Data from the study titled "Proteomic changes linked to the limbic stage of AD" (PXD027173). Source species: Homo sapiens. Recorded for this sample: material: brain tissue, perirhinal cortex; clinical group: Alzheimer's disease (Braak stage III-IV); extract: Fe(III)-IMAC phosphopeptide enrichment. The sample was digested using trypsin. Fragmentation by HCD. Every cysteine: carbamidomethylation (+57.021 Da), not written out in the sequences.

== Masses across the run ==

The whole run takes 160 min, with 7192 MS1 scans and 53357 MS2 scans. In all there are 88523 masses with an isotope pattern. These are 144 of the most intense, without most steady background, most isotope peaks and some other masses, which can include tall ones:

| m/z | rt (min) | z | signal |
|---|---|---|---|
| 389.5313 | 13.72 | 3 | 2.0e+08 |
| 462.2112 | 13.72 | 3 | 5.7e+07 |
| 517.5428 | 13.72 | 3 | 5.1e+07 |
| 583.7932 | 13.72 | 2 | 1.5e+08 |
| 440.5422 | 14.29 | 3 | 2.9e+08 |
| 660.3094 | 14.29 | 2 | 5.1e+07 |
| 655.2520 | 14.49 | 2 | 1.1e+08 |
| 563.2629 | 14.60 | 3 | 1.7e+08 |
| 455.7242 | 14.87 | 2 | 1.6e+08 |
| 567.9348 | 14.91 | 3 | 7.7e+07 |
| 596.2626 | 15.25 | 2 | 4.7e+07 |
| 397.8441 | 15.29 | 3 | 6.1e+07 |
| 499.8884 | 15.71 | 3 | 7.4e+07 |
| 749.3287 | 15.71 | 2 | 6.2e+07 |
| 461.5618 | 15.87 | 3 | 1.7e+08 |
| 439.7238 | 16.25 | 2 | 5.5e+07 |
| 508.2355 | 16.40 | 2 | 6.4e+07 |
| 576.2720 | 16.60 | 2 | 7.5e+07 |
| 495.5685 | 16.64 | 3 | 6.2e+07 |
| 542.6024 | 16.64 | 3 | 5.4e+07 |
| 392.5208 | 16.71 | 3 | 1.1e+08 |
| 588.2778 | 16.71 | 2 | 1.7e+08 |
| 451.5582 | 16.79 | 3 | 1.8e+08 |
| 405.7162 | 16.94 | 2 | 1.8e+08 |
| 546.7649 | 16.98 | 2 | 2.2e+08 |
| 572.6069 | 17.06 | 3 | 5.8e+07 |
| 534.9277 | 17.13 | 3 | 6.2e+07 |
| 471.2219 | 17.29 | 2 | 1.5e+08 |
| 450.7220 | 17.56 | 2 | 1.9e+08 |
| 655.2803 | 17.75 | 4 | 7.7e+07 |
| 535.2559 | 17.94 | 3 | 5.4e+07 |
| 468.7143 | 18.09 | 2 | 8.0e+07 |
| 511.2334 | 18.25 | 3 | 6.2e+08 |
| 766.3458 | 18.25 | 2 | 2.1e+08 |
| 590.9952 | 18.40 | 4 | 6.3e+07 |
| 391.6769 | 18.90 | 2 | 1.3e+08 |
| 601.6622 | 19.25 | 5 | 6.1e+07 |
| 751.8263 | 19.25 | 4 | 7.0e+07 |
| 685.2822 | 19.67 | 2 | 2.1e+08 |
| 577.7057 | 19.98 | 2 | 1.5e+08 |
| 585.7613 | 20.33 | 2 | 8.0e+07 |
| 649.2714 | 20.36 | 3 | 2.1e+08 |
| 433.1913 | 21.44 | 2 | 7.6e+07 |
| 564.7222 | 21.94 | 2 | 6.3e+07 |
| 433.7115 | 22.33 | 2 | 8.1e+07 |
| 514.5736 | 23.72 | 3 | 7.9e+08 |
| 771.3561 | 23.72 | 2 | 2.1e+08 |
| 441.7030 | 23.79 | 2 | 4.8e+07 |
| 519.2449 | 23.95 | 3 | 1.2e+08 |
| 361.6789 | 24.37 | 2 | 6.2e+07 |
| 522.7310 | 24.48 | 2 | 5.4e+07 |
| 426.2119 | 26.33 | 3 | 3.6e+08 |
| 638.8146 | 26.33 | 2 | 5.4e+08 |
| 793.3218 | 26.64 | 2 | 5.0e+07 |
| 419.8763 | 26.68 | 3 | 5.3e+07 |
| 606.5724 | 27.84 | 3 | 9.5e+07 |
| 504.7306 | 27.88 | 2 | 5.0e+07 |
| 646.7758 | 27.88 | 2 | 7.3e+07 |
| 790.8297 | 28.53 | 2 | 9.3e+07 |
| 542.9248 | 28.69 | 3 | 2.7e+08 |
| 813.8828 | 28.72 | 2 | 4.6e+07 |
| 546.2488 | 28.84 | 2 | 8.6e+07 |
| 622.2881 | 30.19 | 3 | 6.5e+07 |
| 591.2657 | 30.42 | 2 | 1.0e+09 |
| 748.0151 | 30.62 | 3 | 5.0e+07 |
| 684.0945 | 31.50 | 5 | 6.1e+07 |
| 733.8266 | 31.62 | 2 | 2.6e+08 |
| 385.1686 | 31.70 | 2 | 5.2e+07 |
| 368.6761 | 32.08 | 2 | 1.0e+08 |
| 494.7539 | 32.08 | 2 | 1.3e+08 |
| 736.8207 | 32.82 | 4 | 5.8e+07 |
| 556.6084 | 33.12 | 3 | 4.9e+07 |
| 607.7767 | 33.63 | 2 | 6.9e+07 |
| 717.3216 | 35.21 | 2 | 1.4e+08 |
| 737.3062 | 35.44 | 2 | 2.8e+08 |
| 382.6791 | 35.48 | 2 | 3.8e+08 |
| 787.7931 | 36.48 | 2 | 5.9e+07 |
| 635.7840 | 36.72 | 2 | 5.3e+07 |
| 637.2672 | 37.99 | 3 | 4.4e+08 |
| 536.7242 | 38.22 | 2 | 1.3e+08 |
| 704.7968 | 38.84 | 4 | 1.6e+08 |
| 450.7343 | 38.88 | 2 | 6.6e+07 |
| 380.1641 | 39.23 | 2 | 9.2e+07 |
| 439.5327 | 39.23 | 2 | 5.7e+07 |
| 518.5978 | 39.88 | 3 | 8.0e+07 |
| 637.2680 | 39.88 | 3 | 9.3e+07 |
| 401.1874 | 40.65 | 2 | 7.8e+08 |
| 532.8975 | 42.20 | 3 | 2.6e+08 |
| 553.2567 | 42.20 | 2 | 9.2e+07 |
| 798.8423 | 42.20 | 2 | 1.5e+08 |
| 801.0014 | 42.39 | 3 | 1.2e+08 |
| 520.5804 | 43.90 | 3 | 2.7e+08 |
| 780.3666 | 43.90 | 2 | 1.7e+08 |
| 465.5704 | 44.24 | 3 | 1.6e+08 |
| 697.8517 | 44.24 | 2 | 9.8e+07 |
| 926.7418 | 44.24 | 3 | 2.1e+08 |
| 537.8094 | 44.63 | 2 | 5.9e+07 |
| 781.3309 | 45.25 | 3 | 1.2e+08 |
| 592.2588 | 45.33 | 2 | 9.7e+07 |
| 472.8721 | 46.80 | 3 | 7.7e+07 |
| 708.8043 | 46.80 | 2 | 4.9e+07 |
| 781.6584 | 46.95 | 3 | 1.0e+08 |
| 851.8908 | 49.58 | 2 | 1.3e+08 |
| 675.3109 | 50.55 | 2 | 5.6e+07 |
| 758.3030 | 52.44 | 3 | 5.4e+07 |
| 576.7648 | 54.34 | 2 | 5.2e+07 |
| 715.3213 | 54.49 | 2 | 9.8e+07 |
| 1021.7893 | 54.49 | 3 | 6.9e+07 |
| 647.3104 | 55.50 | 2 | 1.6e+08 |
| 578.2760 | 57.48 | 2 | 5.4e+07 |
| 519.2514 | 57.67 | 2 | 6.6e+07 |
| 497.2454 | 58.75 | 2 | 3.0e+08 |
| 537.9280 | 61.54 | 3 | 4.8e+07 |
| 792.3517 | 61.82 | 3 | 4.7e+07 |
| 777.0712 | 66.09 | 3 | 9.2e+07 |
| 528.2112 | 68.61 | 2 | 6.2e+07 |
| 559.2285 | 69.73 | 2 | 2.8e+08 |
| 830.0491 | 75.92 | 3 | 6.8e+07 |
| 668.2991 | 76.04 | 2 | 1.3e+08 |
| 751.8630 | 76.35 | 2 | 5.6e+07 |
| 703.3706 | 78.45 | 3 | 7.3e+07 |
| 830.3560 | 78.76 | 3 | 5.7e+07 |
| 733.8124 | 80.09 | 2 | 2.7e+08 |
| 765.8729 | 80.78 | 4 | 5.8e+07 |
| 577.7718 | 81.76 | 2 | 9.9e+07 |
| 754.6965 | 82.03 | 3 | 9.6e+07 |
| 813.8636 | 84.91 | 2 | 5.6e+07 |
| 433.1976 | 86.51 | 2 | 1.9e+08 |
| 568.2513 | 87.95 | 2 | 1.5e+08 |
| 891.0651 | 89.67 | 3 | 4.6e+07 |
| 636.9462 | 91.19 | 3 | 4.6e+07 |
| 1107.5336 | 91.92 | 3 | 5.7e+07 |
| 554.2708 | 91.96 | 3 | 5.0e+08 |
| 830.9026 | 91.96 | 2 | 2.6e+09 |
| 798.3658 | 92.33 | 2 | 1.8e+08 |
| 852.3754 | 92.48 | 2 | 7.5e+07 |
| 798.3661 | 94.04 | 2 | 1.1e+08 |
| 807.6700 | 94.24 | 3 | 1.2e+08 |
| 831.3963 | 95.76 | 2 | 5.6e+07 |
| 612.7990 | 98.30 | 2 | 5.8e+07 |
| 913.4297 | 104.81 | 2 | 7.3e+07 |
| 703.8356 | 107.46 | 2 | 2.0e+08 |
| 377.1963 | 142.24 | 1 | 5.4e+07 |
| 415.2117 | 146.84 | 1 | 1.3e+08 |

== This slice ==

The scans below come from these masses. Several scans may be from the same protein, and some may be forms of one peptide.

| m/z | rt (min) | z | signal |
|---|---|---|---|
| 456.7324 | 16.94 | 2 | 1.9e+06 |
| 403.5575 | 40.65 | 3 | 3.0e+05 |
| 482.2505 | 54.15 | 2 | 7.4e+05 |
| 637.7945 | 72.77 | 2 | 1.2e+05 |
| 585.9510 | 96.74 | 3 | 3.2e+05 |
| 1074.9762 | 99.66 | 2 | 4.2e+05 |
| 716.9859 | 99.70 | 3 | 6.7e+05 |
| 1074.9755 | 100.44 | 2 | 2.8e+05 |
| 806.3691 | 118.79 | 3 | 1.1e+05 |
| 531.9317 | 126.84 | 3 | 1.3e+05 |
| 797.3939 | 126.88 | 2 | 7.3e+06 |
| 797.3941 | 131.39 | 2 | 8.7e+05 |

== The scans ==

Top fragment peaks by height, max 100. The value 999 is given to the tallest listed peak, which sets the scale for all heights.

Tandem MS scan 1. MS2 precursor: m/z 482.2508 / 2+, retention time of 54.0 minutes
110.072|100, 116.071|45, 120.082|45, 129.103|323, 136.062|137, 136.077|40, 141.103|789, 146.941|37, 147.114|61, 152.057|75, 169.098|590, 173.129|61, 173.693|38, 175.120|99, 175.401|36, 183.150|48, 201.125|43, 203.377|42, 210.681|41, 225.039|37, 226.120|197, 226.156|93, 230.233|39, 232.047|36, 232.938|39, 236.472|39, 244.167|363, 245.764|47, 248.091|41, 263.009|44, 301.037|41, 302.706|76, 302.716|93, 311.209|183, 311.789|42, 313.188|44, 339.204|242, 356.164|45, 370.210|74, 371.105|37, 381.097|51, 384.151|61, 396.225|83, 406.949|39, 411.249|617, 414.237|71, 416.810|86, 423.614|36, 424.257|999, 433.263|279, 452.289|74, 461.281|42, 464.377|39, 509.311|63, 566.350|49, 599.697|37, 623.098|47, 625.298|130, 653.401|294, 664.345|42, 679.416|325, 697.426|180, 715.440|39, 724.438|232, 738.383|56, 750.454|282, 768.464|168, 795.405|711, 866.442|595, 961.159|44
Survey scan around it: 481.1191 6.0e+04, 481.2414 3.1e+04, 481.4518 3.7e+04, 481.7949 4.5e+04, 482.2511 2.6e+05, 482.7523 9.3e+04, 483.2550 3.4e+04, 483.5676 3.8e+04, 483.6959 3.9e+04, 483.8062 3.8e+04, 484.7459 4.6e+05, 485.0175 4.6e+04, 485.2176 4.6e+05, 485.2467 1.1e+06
Candidate: PAGLLTS[+79.9663]PK (good, 95%)
Source protein: Disks large-associated protein 1 (DLGAP1, O14490)
Labelled peaks: 147.114: y(1) +K | 244.167: y(2) +P | 625.298: y(5) +LTS[+79.9663] | 738.383: y(6) +L | 795.405: y(7) +G | 866.442: y(8) +A | 169.098: b(2) +PA | 226.120: b(3) +G | 339.204: b(4) +L | 452.289: b(5) +L | 129.103: y(1)-H2O | 226.156: y(2)-H2O | 313.188: y(3)-H3PO4 | 414.237: y(4)-H3PO4 | 697.426: y(7)-H3PO4 | 768.464: y(8)-H3PO4 | 141.103: a(2) | 311.209: a(4) | 433.263: prec-H3PO4++

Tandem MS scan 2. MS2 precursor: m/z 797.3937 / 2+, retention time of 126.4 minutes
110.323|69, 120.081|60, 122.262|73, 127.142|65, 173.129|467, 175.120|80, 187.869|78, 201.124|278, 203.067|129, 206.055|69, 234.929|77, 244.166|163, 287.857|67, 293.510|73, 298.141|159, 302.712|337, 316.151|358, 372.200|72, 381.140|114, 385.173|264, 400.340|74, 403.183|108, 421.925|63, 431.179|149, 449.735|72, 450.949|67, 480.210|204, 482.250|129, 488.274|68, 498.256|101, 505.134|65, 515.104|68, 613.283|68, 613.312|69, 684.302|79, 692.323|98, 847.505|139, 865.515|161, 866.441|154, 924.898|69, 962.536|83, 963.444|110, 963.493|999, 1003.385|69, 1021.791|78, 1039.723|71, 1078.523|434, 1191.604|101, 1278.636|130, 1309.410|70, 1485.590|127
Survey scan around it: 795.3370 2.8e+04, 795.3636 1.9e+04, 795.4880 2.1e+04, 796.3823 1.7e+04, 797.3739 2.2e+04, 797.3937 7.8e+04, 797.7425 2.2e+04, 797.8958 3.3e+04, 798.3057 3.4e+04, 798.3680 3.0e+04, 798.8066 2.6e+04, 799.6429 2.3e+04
Candidate: SLDSLDPAGLLTS[+79.9663]PK (good, 90%); else SLDSLDPAGLLT[+79.9663]SPK (speculative, 10%)
The fragments leave the site open.
Source protein: Disks large-associated protein 1 (DLGAP1, O14490)
Labelled peaks for the leading candidate: 244.166: y(2) +PK | 866.441: y(8) | 963.493: y(9) +P | 482.250: y(9)++ | 1078.523: y(10) +D | 1191.604: y(11) +L | 1278.636: y(12) +S | 201.124: b(2) +SL | 316.151: b(3) +D | 403.183: b(4) +S | 865.515: y(9)-H3PO4 | 298.141: b(3)-H2O | 385.173: b(4)-H2O | 498.256: b(5)-H2O | 613.283: b(6)-H2O | 173.129: a(2) | 203.067: int DS | 431.179: int DSLD

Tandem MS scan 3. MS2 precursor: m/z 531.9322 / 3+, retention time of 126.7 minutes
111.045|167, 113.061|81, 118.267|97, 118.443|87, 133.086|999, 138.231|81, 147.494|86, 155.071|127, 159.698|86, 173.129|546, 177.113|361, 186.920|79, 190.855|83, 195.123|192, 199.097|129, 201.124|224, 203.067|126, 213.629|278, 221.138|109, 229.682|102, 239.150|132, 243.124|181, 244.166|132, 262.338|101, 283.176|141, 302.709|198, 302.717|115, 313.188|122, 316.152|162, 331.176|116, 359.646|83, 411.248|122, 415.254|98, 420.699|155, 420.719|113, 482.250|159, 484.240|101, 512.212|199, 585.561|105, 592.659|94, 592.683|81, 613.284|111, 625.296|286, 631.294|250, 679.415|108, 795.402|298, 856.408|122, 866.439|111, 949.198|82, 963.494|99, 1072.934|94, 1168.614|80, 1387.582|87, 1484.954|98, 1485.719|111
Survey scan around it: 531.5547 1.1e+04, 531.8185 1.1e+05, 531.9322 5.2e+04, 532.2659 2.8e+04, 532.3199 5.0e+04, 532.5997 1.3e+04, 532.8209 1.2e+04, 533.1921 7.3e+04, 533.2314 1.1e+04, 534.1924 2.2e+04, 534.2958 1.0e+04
Same neutral mass as scan 2, in a different charge state and at about the same time. The peaks in common include that scan's b(2), b(3), y(2), y(8), y(9) and y(9)++.
Candidate: SLDSLDPAGLLTS[+79.9663]PK (firm, 98%)
Source protein: Disks large-associated protein 1 (DLGAP1, O14490)
Labelled peaks: 244.166: y(2) +PK | 512.212: y(4) +TS[+79.9663] | 625.296: y(5) +L | 795.402: y(7) +GL | 866.439: y(8) +A | 963.494: y(9) +P | 482.250: y(9)++ | 201.124: b(2) +SL | 316.152: b(3) +D | 631.294: b(6) +SLD | 856.408: b(9) +PAG | 313.188: y(3)-H3PO4 | 613.284: b(6)-H2O | 173.129: a(2)

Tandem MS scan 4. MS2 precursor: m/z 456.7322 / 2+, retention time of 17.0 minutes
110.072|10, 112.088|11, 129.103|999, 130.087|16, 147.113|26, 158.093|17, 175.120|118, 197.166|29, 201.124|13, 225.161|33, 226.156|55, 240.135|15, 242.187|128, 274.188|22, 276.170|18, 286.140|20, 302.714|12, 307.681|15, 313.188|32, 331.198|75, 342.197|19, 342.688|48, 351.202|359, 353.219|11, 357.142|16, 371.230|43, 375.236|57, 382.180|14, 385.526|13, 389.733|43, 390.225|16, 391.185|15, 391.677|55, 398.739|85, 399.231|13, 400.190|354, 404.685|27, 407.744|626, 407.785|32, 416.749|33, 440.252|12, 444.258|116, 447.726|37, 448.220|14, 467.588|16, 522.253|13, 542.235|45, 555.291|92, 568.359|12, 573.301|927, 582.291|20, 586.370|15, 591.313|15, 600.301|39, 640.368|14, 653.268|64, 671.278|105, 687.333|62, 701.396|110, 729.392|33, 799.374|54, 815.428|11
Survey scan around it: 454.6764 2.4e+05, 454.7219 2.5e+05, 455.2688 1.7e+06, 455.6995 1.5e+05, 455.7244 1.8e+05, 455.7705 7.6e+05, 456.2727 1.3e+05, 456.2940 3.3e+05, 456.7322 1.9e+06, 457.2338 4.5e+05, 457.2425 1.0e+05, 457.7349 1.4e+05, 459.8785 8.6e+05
Candidate: LKES[+79.9663]TVR (firm, 98%)
Source protein: Sorting nexin-3 (SNX3, O60493)
Labelled peaks: 175.120: y(1) +R | 274.188: y(2) +V | 375.236: y(3) +T | 542.235: y(4) +S[+79.9663] | 671.278: y(5) +E | 799.374: y(6) +K | 400.190: y(6)++ | 242.187: b(2) +LK | 371.230: b(3) +E | 158.093: y(1)-NH3 | 444.258: y(4)-H3PO4 | 573.301: y(5)-H3PO4 | 653.268: y(5)-H2O | 701.396: y(6)-H3PO4 | 351.202: y(6)-H3PO4++ | 391.185: y(6)-H2O++ | 391.677: y(6)-NH3++ | 225.161: b(2)-NH3 | 353.219: b(3)-H2O | 440.252: b(4)-H3PO4 | 640.368: b(6)-H3PO4 | 407.744: prec-H3PO4++ | 447.726: prec-H2O++ | 448.220: prec-NH3++ | 201.124: int TV | 112.088: imm R-NH3

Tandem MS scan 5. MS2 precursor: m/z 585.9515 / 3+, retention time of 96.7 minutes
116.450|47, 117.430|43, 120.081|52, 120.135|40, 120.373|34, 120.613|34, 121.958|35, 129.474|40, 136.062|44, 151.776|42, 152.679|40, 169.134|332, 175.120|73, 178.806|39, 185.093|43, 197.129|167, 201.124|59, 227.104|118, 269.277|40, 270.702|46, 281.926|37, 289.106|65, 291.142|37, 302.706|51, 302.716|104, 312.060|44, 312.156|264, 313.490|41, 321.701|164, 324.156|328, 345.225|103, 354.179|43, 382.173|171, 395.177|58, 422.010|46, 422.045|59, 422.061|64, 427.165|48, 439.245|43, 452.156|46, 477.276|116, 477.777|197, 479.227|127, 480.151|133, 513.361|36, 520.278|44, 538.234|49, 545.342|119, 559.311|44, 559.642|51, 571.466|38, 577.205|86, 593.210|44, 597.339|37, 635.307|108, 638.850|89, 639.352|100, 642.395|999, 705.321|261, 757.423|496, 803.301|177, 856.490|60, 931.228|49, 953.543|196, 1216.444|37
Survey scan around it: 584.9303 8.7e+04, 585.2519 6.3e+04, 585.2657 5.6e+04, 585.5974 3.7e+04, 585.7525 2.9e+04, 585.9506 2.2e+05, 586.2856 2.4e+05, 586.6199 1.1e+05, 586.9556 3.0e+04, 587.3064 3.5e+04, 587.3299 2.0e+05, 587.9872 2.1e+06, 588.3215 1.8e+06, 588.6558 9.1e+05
Candidate: SGS[+79.9663]PAPPEPVDPSLGLR (fair, 65%); else S[+79.9663]GSPAPPEPVDPSLGLR (speculative, 35%)
The fragments leave the site open.
Source protein: BAI1-associated protein 3 (BAIAP3, O94812)
Labelled peaks for the leading candidate: 175.120: y(1) +R | 345.225: y(3) +GL | 545.342: y(5) +SL | 642.395: y(6) +P | 321.701: y(6)++ | 757.423: y(7) +D | 856.490: y(8) +V | 953.543: y(9) +P | 477.276: y(9)++ | 638.850: y(12)++ +PPE | 312.060: b(3) +SGS[+79.9663] | 480.151: b(5) +PA | 577.205: b(6) +P | 803.301: b(8) +PE | 382.173: b(5)-H3PO4 | 479.227: b(6)-H3PO4 | 705.321: b(8)-H3PO4 | 452.156: a(5) | 169.134: int PV-CO | 185.093: int PS | 197.129: int PV | 201.124: int SL | 227.104: int PE | 312.156: int PVD | 324.156: int PPE | 520.278: int PPEPV | 635.307: int PPEPVD | 639.352: y(12)++ 13C

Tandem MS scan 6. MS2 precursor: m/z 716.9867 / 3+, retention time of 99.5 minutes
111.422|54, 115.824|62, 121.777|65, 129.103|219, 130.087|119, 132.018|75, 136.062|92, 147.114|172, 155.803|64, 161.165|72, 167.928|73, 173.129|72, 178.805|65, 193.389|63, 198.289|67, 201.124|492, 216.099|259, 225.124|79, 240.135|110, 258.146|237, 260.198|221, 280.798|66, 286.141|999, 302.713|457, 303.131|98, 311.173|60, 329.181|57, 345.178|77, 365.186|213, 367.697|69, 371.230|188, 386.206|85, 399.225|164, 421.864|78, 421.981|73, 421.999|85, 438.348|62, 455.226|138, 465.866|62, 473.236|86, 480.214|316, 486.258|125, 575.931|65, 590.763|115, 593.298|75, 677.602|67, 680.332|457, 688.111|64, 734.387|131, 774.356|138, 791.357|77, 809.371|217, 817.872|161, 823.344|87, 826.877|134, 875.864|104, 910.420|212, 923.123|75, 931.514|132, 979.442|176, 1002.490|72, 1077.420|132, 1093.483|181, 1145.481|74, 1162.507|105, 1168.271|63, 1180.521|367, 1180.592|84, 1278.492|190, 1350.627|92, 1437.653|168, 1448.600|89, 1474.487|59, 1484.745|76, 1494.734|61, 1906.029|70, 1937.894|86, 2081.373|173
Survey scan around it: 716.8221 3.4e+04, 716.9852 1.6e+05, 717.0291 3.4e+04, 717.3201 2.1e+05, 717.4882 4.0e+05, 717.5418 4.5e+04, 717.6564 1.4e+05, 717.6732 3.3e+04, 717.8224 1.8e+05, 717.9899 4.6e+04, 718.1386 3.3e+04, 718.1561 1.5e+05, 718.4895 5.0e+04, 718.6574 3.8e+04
Candidate: GDIISQSGLSNS[+79.9663]TESLDSMK (firm, 98%)
Source protein: Disks large-associated protein 1 (DLGAP1, O14490)
Labelled peaks: 147.114: y(1) +K | 365.186: y(3) +SM | 480.214: y(4) +D | 593.298: y(5) +L | 680.332: y(6) +S | 809.371: y(7) +E | 910.420: y(8) +T | 1077.420: y(9) +S[+79.9663] | 1278.492: y(11) +SN | 1448.600: y(13) +GL | 875.864: y(16)++ +SQS | 286.141: b(3) +GDI | 399.225: b(4) +I | 486.258: b(5) +S | 129.103: y(1)-H2O | 130.087: y(1)-NH3 | 791.357: y(7)-H2O | 979.442: y(9)-H3PO4 | 1093.483: y(10)-H3PO4 | 1180.521: y(11)-H3PO4 | 590.763: y(11)-H3PO4++ | 1350.627: y(13)-H3PO4 | 1437.653: y(14)-H3PO4 | 823.344: y(15)-H2O++ | 826.877: y(16)-H3PO4++ | 258.146: a(3) | 371.230: a(4) | 173.129: int IS-CO | 201.124: int IS | 216.099: int SQ | 303.131: int SQS | 311.173: int ISQ-H2O | 329.181: int ISQ | 345.178: int SGLS | 386.206: int QSGL

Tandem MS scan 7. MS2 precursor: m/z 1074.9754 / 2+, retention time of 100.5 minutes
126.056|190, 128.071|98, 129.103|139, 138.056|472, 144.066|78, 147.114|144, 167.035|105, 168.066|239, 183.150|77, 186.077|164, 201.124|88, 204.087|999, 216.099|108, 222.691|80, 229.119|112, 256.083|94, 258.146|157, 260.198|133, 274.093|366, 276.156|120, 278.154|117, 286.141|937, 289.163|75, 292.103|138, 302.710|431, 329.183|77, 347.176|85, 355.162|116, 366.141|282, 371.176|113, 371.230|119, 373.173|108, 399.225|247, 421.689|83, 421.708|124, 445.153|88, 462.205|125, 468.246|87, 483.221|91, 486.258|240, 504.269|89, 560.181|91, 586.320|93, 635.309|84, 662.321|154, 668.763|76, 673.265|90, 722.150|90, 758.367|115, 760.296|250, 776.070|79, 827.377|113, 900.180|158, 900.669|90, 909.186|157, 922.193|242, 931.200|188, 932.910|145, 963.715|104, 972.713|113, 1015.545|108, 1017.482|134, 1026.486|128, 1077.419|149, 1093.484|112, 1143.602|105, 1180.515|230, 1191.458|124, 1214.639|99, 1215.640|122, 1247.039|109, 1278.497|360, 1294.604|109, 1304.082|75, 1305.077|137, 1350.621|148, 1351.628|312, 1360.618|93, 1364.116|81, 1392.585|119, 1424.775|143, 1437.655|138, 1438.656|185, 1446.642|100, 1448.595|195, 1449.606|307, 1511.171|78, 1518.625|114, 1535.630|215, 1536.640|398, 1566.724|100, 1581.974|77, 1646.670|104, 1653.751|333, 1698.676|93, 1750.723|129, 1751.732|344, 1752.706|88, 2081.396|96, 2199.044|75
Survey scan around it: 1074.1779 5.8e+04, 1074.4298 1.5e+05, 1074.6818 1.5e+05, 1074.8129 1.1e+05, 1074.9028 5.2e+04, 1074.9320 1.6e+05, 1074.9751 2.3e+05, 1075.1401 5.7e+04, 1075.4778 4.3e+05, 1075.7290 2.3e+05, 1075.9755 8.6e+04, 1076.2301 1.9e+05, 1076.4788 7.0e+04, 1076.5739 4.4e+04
The same neutral mass as scan 6, in a different charge state. A modification may sit on another residue here, which would move the fragments between the two sites. The peaks in common include scan 6's b(3), b(4), b(5), y(1), y(9), y(11) and y(13).
Candidate: GDIISQSGLSNSTESLDS[+79.9663]MK (firm, 99%)
Source protein: Disks large-associated protein 1 (DLGAP1, O14490)
Labelled peaks: 147.114: y(1) +K | 278.154: y(2) +M | 445.153: y(3) +S[+79.9663] | 560.181: y(4) +D | 673.265: y(5) +L | 760.296: y(6) +S | 1077.419: y(9) +STE | 1191.458: y(10) +N | 1278.497: y(11) +S | 1448.595: y(13) +GL | 1535.630: y(14) +S | 1750.723: y(16) +SQ | 286.141: b(3) +GDI | 399.225: b(4) +I | 486.258: b(5) +S | 758.367: b(8) +QSG | 129.103: y(1)-H2O | 347.176: y(3)-H3PO4 | 462.205: y(4)-H3PO4 | 662.321: y(6)-H3PO4 | 1093.484: y(10)-H3PO4 | 1180.515: y(11)-H3PO4 | 1350.621: y(13)-H3PO4 | 1437.655: y(14)-H3PO4 | 1646.670: y(15)-NH3 | 468.246: b(5)-H2O | 258.146: a(3) | 371.230: a(4) | 329.183: int ISQ | 1438.656: y(14)-H3PO4 13C | 1449.606: y(13) 13C | 1536.640: y(14) 13C

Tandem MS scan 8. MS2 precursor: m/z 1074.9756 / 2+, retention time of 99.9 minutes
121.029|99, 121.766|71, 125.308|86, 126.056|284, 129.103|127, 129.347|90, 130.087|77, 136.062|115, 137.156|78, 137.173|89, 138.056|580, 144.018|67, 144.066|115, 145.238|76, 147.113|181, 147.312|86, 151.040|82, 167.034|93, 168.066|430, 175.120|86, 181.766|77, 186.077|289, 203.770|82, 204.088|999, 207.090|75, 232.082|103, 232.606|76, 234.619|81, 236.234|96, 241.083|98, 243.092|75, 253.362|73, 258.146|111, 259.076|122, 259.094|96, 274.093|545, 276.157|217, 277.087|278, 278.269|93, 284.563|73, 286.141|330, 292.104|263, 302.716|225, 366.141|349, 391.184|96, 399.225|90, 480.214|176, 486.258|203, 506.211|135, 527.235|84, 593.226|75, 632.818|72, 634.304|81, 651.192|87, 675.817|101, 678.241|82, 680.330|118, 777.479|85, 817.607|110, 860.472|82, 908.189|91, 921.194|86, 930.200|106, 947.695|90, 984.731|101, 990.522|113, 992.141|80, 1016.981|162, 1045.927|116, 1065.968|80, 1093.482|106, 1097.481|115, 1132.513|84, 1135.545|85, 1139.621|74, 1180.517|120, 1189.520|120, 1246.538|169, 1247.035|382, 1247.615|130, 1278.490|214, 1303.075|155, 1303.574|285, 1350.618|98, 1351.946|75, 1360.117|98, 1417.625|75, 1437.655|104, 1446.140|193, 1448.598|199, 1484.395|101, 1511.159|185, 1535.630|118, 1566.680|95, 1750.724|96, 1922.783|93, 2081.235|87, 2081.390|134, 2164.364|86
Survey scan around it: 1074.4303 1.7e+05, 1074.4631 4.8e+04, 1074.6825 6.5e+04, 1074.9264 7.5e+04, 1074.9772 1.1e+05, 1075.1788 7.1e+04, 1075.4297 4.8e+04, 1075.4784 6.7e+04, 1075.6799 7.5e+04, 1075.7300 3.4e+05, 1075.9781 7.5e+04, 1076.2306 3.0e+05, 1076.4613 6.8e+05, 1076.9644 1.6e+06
The same precursor as scan 7. A modification may sit on another residue here, which would move the fragments between the two sites. The peaks in common include scan 7's b(3), b(4), b(5), y(1), y(11), y(13), y(14) and y(16).
Candidate: GDIISQSGLSNS[+79.9663]TESLDSMK (tentative, 50%); else GDIISQSGLSNST[+79.9663]ESLDSMK (tentative, 40%); else GDIISQSGLS[+79.9663]NSTESLDSMK (speculative, 5%)
The fragments leave the site open.
Source protein: Disks large-associated protein 1 (DLGAP1, O14490)
Labelled peaks for the leading candidate: 147.113: y(1) +K | 480.214: y(4) +DSM | 680.330: y(6) +SL | 1278.490: y(11) | 1448.598: y(13) +GL | 1535.630: y(14) +S | 1750.724: y(16) +SQ | 286.141: b(3) +GDI | 399.225: b(4) +I | 486.258: b(5) +S | 129.103: y(1)-H2O | 130.087: y(1)-NH3 | 1093.482: y(10)-H3PO4 | 1180.517: y(11)-H3PO4 | 1350.618: y(13)-H3PO4 | 675.817: y(13)-H3PO4++ | 1437.655: y(14)-H3PO4 | 258.146: a(3) | 1065.968: prec-H2O++

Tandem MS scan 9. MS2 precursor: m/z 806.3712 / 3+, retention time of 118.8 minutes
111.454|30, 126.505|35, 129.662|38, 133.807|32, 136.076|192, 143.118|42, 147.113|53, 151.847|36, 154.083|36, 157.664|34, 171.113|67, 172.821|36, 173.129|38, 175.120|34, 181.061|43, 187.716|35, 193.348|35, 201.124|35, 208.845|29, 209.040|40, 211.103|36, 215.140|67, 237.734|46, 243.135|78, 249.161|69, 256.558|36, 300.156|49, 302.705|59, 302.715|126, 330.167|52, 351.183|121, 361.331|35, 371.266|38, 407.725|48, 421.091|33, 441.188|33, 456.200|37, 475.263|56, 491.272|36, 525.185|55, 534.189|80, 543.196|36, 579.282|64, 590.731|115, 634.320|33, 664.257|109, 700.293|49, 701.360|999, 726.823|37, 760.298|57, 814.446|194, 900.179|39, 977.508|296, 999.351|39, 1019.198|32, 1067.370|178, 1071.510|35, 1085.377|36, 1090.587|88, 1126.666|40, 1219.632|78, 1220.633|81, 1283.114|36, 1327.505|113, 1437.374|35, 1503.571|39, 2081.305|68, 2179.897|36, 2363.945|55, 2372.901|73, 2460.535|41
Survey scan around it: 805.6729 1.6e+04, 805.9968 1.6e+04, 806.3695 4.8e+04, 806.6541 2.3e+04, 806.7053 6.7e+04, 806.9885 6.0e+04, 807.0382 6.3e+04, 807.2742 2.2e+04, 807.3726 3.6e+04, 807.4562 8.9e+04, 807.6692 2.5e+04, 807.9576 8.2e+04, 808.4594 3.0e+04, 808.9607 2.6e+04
Candidate: QNSATES[+79.9663]AESIEIYIPEAQTR (speculative, 30%); else QNS[+79.9663]ATESAESIEIYIPEAQTR (speculative, 30%); else QNSAT[+79.9663]ESAESIEIYIPEAQTR (speculative, 25%); else QNSATESAES[+79.9663]IEIYIPEAQTR (speculative, 5%)
The fragments leave the site open.
Source protein: Disks large-associated protein 1 (DLGAP1, O14490)
Labelled peaks for the leading candidate: 175.120: y(1) +R | 475.263: y(4) +AQT | 701.360: y(6) +PE | 351.183: y(6)++ | 814.446: y(7) +I | 407.725: y(7)++ | 977.508: y(8) +Y | 1090.587: y(9) +I | 1219.632: y(10) +E | 1085.377: b(10) | 1327.505: b(12) +IE | 700.293: b(7)-H3PO4 | 1067.370: b(10)-H2O | 173.129: int SI-CO | 201.124: int SI | 215.140: int IE-CO | 243.135: int IE | 330.167: int ESI | 136.076: imm Y | 1220.633: y(10) 13C

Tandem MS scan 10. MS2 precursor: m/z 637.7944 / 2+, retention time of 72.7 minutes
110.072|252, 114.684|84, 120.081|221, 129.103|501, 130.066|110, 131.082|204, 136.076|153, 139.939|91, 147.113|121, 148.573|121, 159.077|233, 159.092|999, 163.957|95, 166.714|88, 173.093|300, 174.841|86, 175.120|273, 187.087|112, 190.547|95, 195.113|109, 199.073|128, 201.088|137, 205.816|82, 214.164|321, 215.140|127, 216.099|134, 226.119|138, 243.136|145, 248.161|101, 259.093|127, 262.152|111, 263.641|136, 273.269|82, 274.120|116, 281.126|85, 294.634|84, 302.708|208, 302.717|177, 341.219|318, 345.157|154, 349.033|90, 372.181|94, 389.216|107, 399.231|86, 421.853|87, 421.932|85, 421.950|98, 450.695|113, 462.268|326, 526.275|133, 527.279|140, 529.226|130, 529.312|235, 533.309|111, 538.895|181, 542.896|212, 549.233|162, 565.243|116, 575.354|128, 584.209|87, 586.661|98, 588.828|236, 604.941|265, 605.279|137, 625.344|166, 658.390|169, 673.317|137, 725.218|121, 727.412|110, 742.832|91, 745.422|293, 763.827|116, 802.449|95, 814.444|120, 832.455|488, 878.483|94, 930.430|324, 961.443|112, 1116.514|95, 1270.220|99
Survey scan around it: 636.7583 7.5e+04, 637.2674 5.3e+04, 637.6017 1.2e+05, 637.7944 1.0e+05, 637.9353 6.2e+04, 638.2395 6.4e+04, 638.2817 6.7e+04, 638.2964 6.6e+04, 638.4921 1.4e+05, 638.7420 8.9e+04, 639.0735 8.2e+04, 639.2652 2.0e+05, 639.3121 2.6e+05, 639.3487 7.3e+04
Candidate: SAWSST[+79.9663]LTVSR (good, 85%); else SAWSS[+79.9663]TLTVSR (speculative, 15%)
The fragments leave the site open.
Source protein: Disks large-associated protein 1 (DLGAP1, O14490)
Labelled peaks for the leading candidate: 175.120: y(1) +R | 262.152: y(2) +S | 462.268: y(4) +TV | 575.354: y(5) +L | 930.430: y(8) +SST[+79.9663] | 1116.514: y(9) +W | 159.077: b(2) +SA | 345.157: b(3) +W | 658.390: y(6)-H3PO4 | 745.422: y(7)-H3PO4 | 832.455: y(8)-H3PO4 | 131.082: a(2) | 159.092: imm W

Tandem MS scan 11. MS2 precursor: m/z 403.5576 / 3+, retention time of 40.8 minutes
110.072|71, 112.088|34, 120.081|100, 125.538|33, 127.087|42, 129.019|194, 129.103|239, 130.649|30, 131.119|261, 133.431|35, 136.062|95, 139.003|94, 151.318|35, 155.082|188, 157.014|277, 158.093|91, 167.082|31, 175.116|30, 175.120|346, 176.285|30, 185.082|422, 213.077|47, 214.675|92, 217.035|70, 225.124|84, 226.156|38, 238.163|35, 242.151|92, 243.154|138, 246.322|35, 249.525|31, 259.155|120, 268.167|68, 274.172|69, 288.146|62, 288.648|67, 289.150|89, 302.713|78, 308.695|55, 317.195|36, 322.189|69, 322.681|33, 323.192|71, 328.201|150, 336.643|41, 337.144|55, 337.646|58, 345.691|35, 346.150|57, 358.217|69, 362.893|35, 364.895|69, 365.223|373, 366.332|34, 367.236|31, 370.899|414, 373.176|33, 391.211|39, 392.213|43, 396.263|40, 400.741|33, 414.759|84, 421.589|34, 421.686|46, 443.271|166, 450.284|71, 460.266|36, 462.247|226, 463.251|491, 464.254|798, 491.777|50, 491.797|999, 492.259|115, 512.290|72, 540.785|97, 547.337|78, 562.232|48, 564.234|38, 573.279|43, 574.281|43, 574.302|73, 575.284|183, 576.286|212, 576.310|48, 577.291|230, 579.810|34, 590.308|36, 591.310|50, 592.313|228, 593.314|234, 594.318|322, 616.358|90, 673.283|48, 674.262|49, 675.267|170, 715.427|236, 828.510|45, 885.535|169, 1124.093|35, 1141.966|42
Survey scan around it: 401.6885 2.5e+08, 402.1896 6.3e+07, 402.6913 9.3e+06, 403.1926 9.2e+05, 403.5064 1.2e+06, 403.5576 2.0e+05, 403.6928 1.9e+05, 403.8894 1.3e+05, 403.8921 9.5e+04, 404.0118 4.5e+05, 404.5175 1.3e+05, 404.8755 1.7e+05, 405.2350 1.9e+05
Candidate: KPGIVS[+79.9663]PFKR (firm, 99%)
Source protein: Cerebral cavernous malformations 2 protein (CCM2, Q9BSQ5)
Labelled peaks: 175.120: y(1) +R | 450.284: y(3) +FK | 547.337: y(4) +P | 274.172: y(4)++ | 492.259: y(8)++ | 540.785: y(9)++ +P | 226.156: b(2) +KP | 396.263: b(4) +GI | 158.093: y(1)-NH3 | 616.358: y(5)-H3PO4 | 715.427: y(6)-H3PO4 | 358.217: y(6)-H3PO4++ | 828.510: y(7)-H3PO4 | 414.759: y(7)-H3PO4++ | 885.535: y(8)-H3PO4 | 443.271: y(8)-H3PO4++ | 491.797: y(9)-H3PO4++ | 370.899: prec-H3PO4+++ | 268.167: int PGI | 367.236: int PGIV | 112.088: imm R-NH3 | 120.081: imm F

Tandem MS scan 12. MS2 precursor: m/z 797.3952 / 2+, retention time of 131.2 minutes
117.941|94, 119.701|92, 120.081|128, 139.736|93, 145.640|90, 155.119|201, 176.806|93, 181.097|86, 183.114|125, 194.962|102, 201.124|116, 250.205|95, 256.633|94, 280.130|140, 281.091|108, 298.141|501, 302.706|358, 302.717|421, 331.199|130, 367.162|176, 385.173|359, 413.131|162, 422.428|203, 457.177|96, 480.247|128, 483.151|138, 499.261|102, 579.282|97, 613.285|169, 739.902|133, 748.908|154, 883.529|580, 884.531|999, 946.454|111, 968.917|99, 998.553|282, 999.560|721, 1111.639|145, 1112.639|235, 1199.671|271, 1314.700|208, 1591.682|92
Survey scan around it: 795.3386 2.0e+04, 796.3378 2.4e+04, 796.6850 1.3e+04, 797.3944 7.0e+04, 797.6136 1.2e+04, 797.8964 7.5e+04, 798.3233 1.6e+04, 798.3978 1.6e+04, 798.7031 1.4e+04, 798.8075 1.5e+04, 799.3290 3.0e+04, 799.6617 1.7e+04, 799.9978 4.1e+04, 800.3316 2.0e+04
Candidate: S[+79.9663]LDSLDPAGLLTSPK (good, 90%)
Source protein: Disks large-associated protein 1 (DLGAP1, O14490)
Labelled peaks: 331.199: y(3) +SPK | 883.529: y(9) | 998.553: y(10) +D | 1111.639: y(11) +L | 281.091: b(2) +S[+79.9663]L | 483.151: b(4) +DS | 183.114: b(2)-H3PO4 | 298.141: b(3)-H3PO4 | 385.173: b(4)-H3PO4 | 613.285: b(6)-H3PO4

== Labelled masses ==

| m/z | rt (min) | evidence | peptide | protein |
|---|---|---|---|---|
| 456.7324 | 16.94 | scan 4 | LKES[+79.9663]TVR | SNX3 |
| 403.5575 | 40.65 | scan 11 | KPGIVS[+79.9663]PFKR | CCM2 |
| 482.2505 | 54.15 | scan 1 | PAGLLTS[+79.9663]PK | DLGAP1 |
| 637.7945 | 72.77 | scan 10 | SAWSST[+79.9663]LTVSR (site uncertain) | DLGAP1 |
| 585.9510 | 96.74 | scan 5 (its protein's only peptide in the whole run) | SGS[+79.9663]PAPPEPVDPSLGLR (site uncertain) | BAIAP3 (rests on one peptide) |
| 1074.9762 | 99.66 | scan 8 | GDIISQSGLSNS[+79.9663]TESLDSMK (site uncertain) | DLGAP1 |
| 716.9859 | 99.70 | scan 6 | GDIISQSGLSNS[+79.9663]TESLDSMK | DLGAP1 |
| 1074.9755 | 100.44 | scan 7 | GDIISQSGLSNSTESLDS[+79.9663]MK | DLGAP1 |
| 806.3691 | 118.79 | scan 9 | QNSATES[+79.9663]AESIEIYIPEAQTR (site uncertain) | DLGAP1 |
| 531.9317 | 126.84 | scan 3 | SLDSLDPAGLLTS[+79.9663]PK | DLGAP1 |
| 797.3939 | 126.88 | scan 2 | SLDSLDPAGLLTS[+79.9663]PK (site uncertain) | DLGAP1 |
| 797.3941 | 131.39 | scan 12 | S[+79.9663]LDSLDPAGLLTSPK | DLGAP1 |

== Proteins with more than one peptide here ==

- Scans 1, 2, 3, 6, 7, 8, 9, 10 and 12: 5 peptides of Disks large-associated protein 1 (DLGAP1, O14490). These scans cover residues 277-287, 419-433, 578-597 and 956-976 of its 977 residues.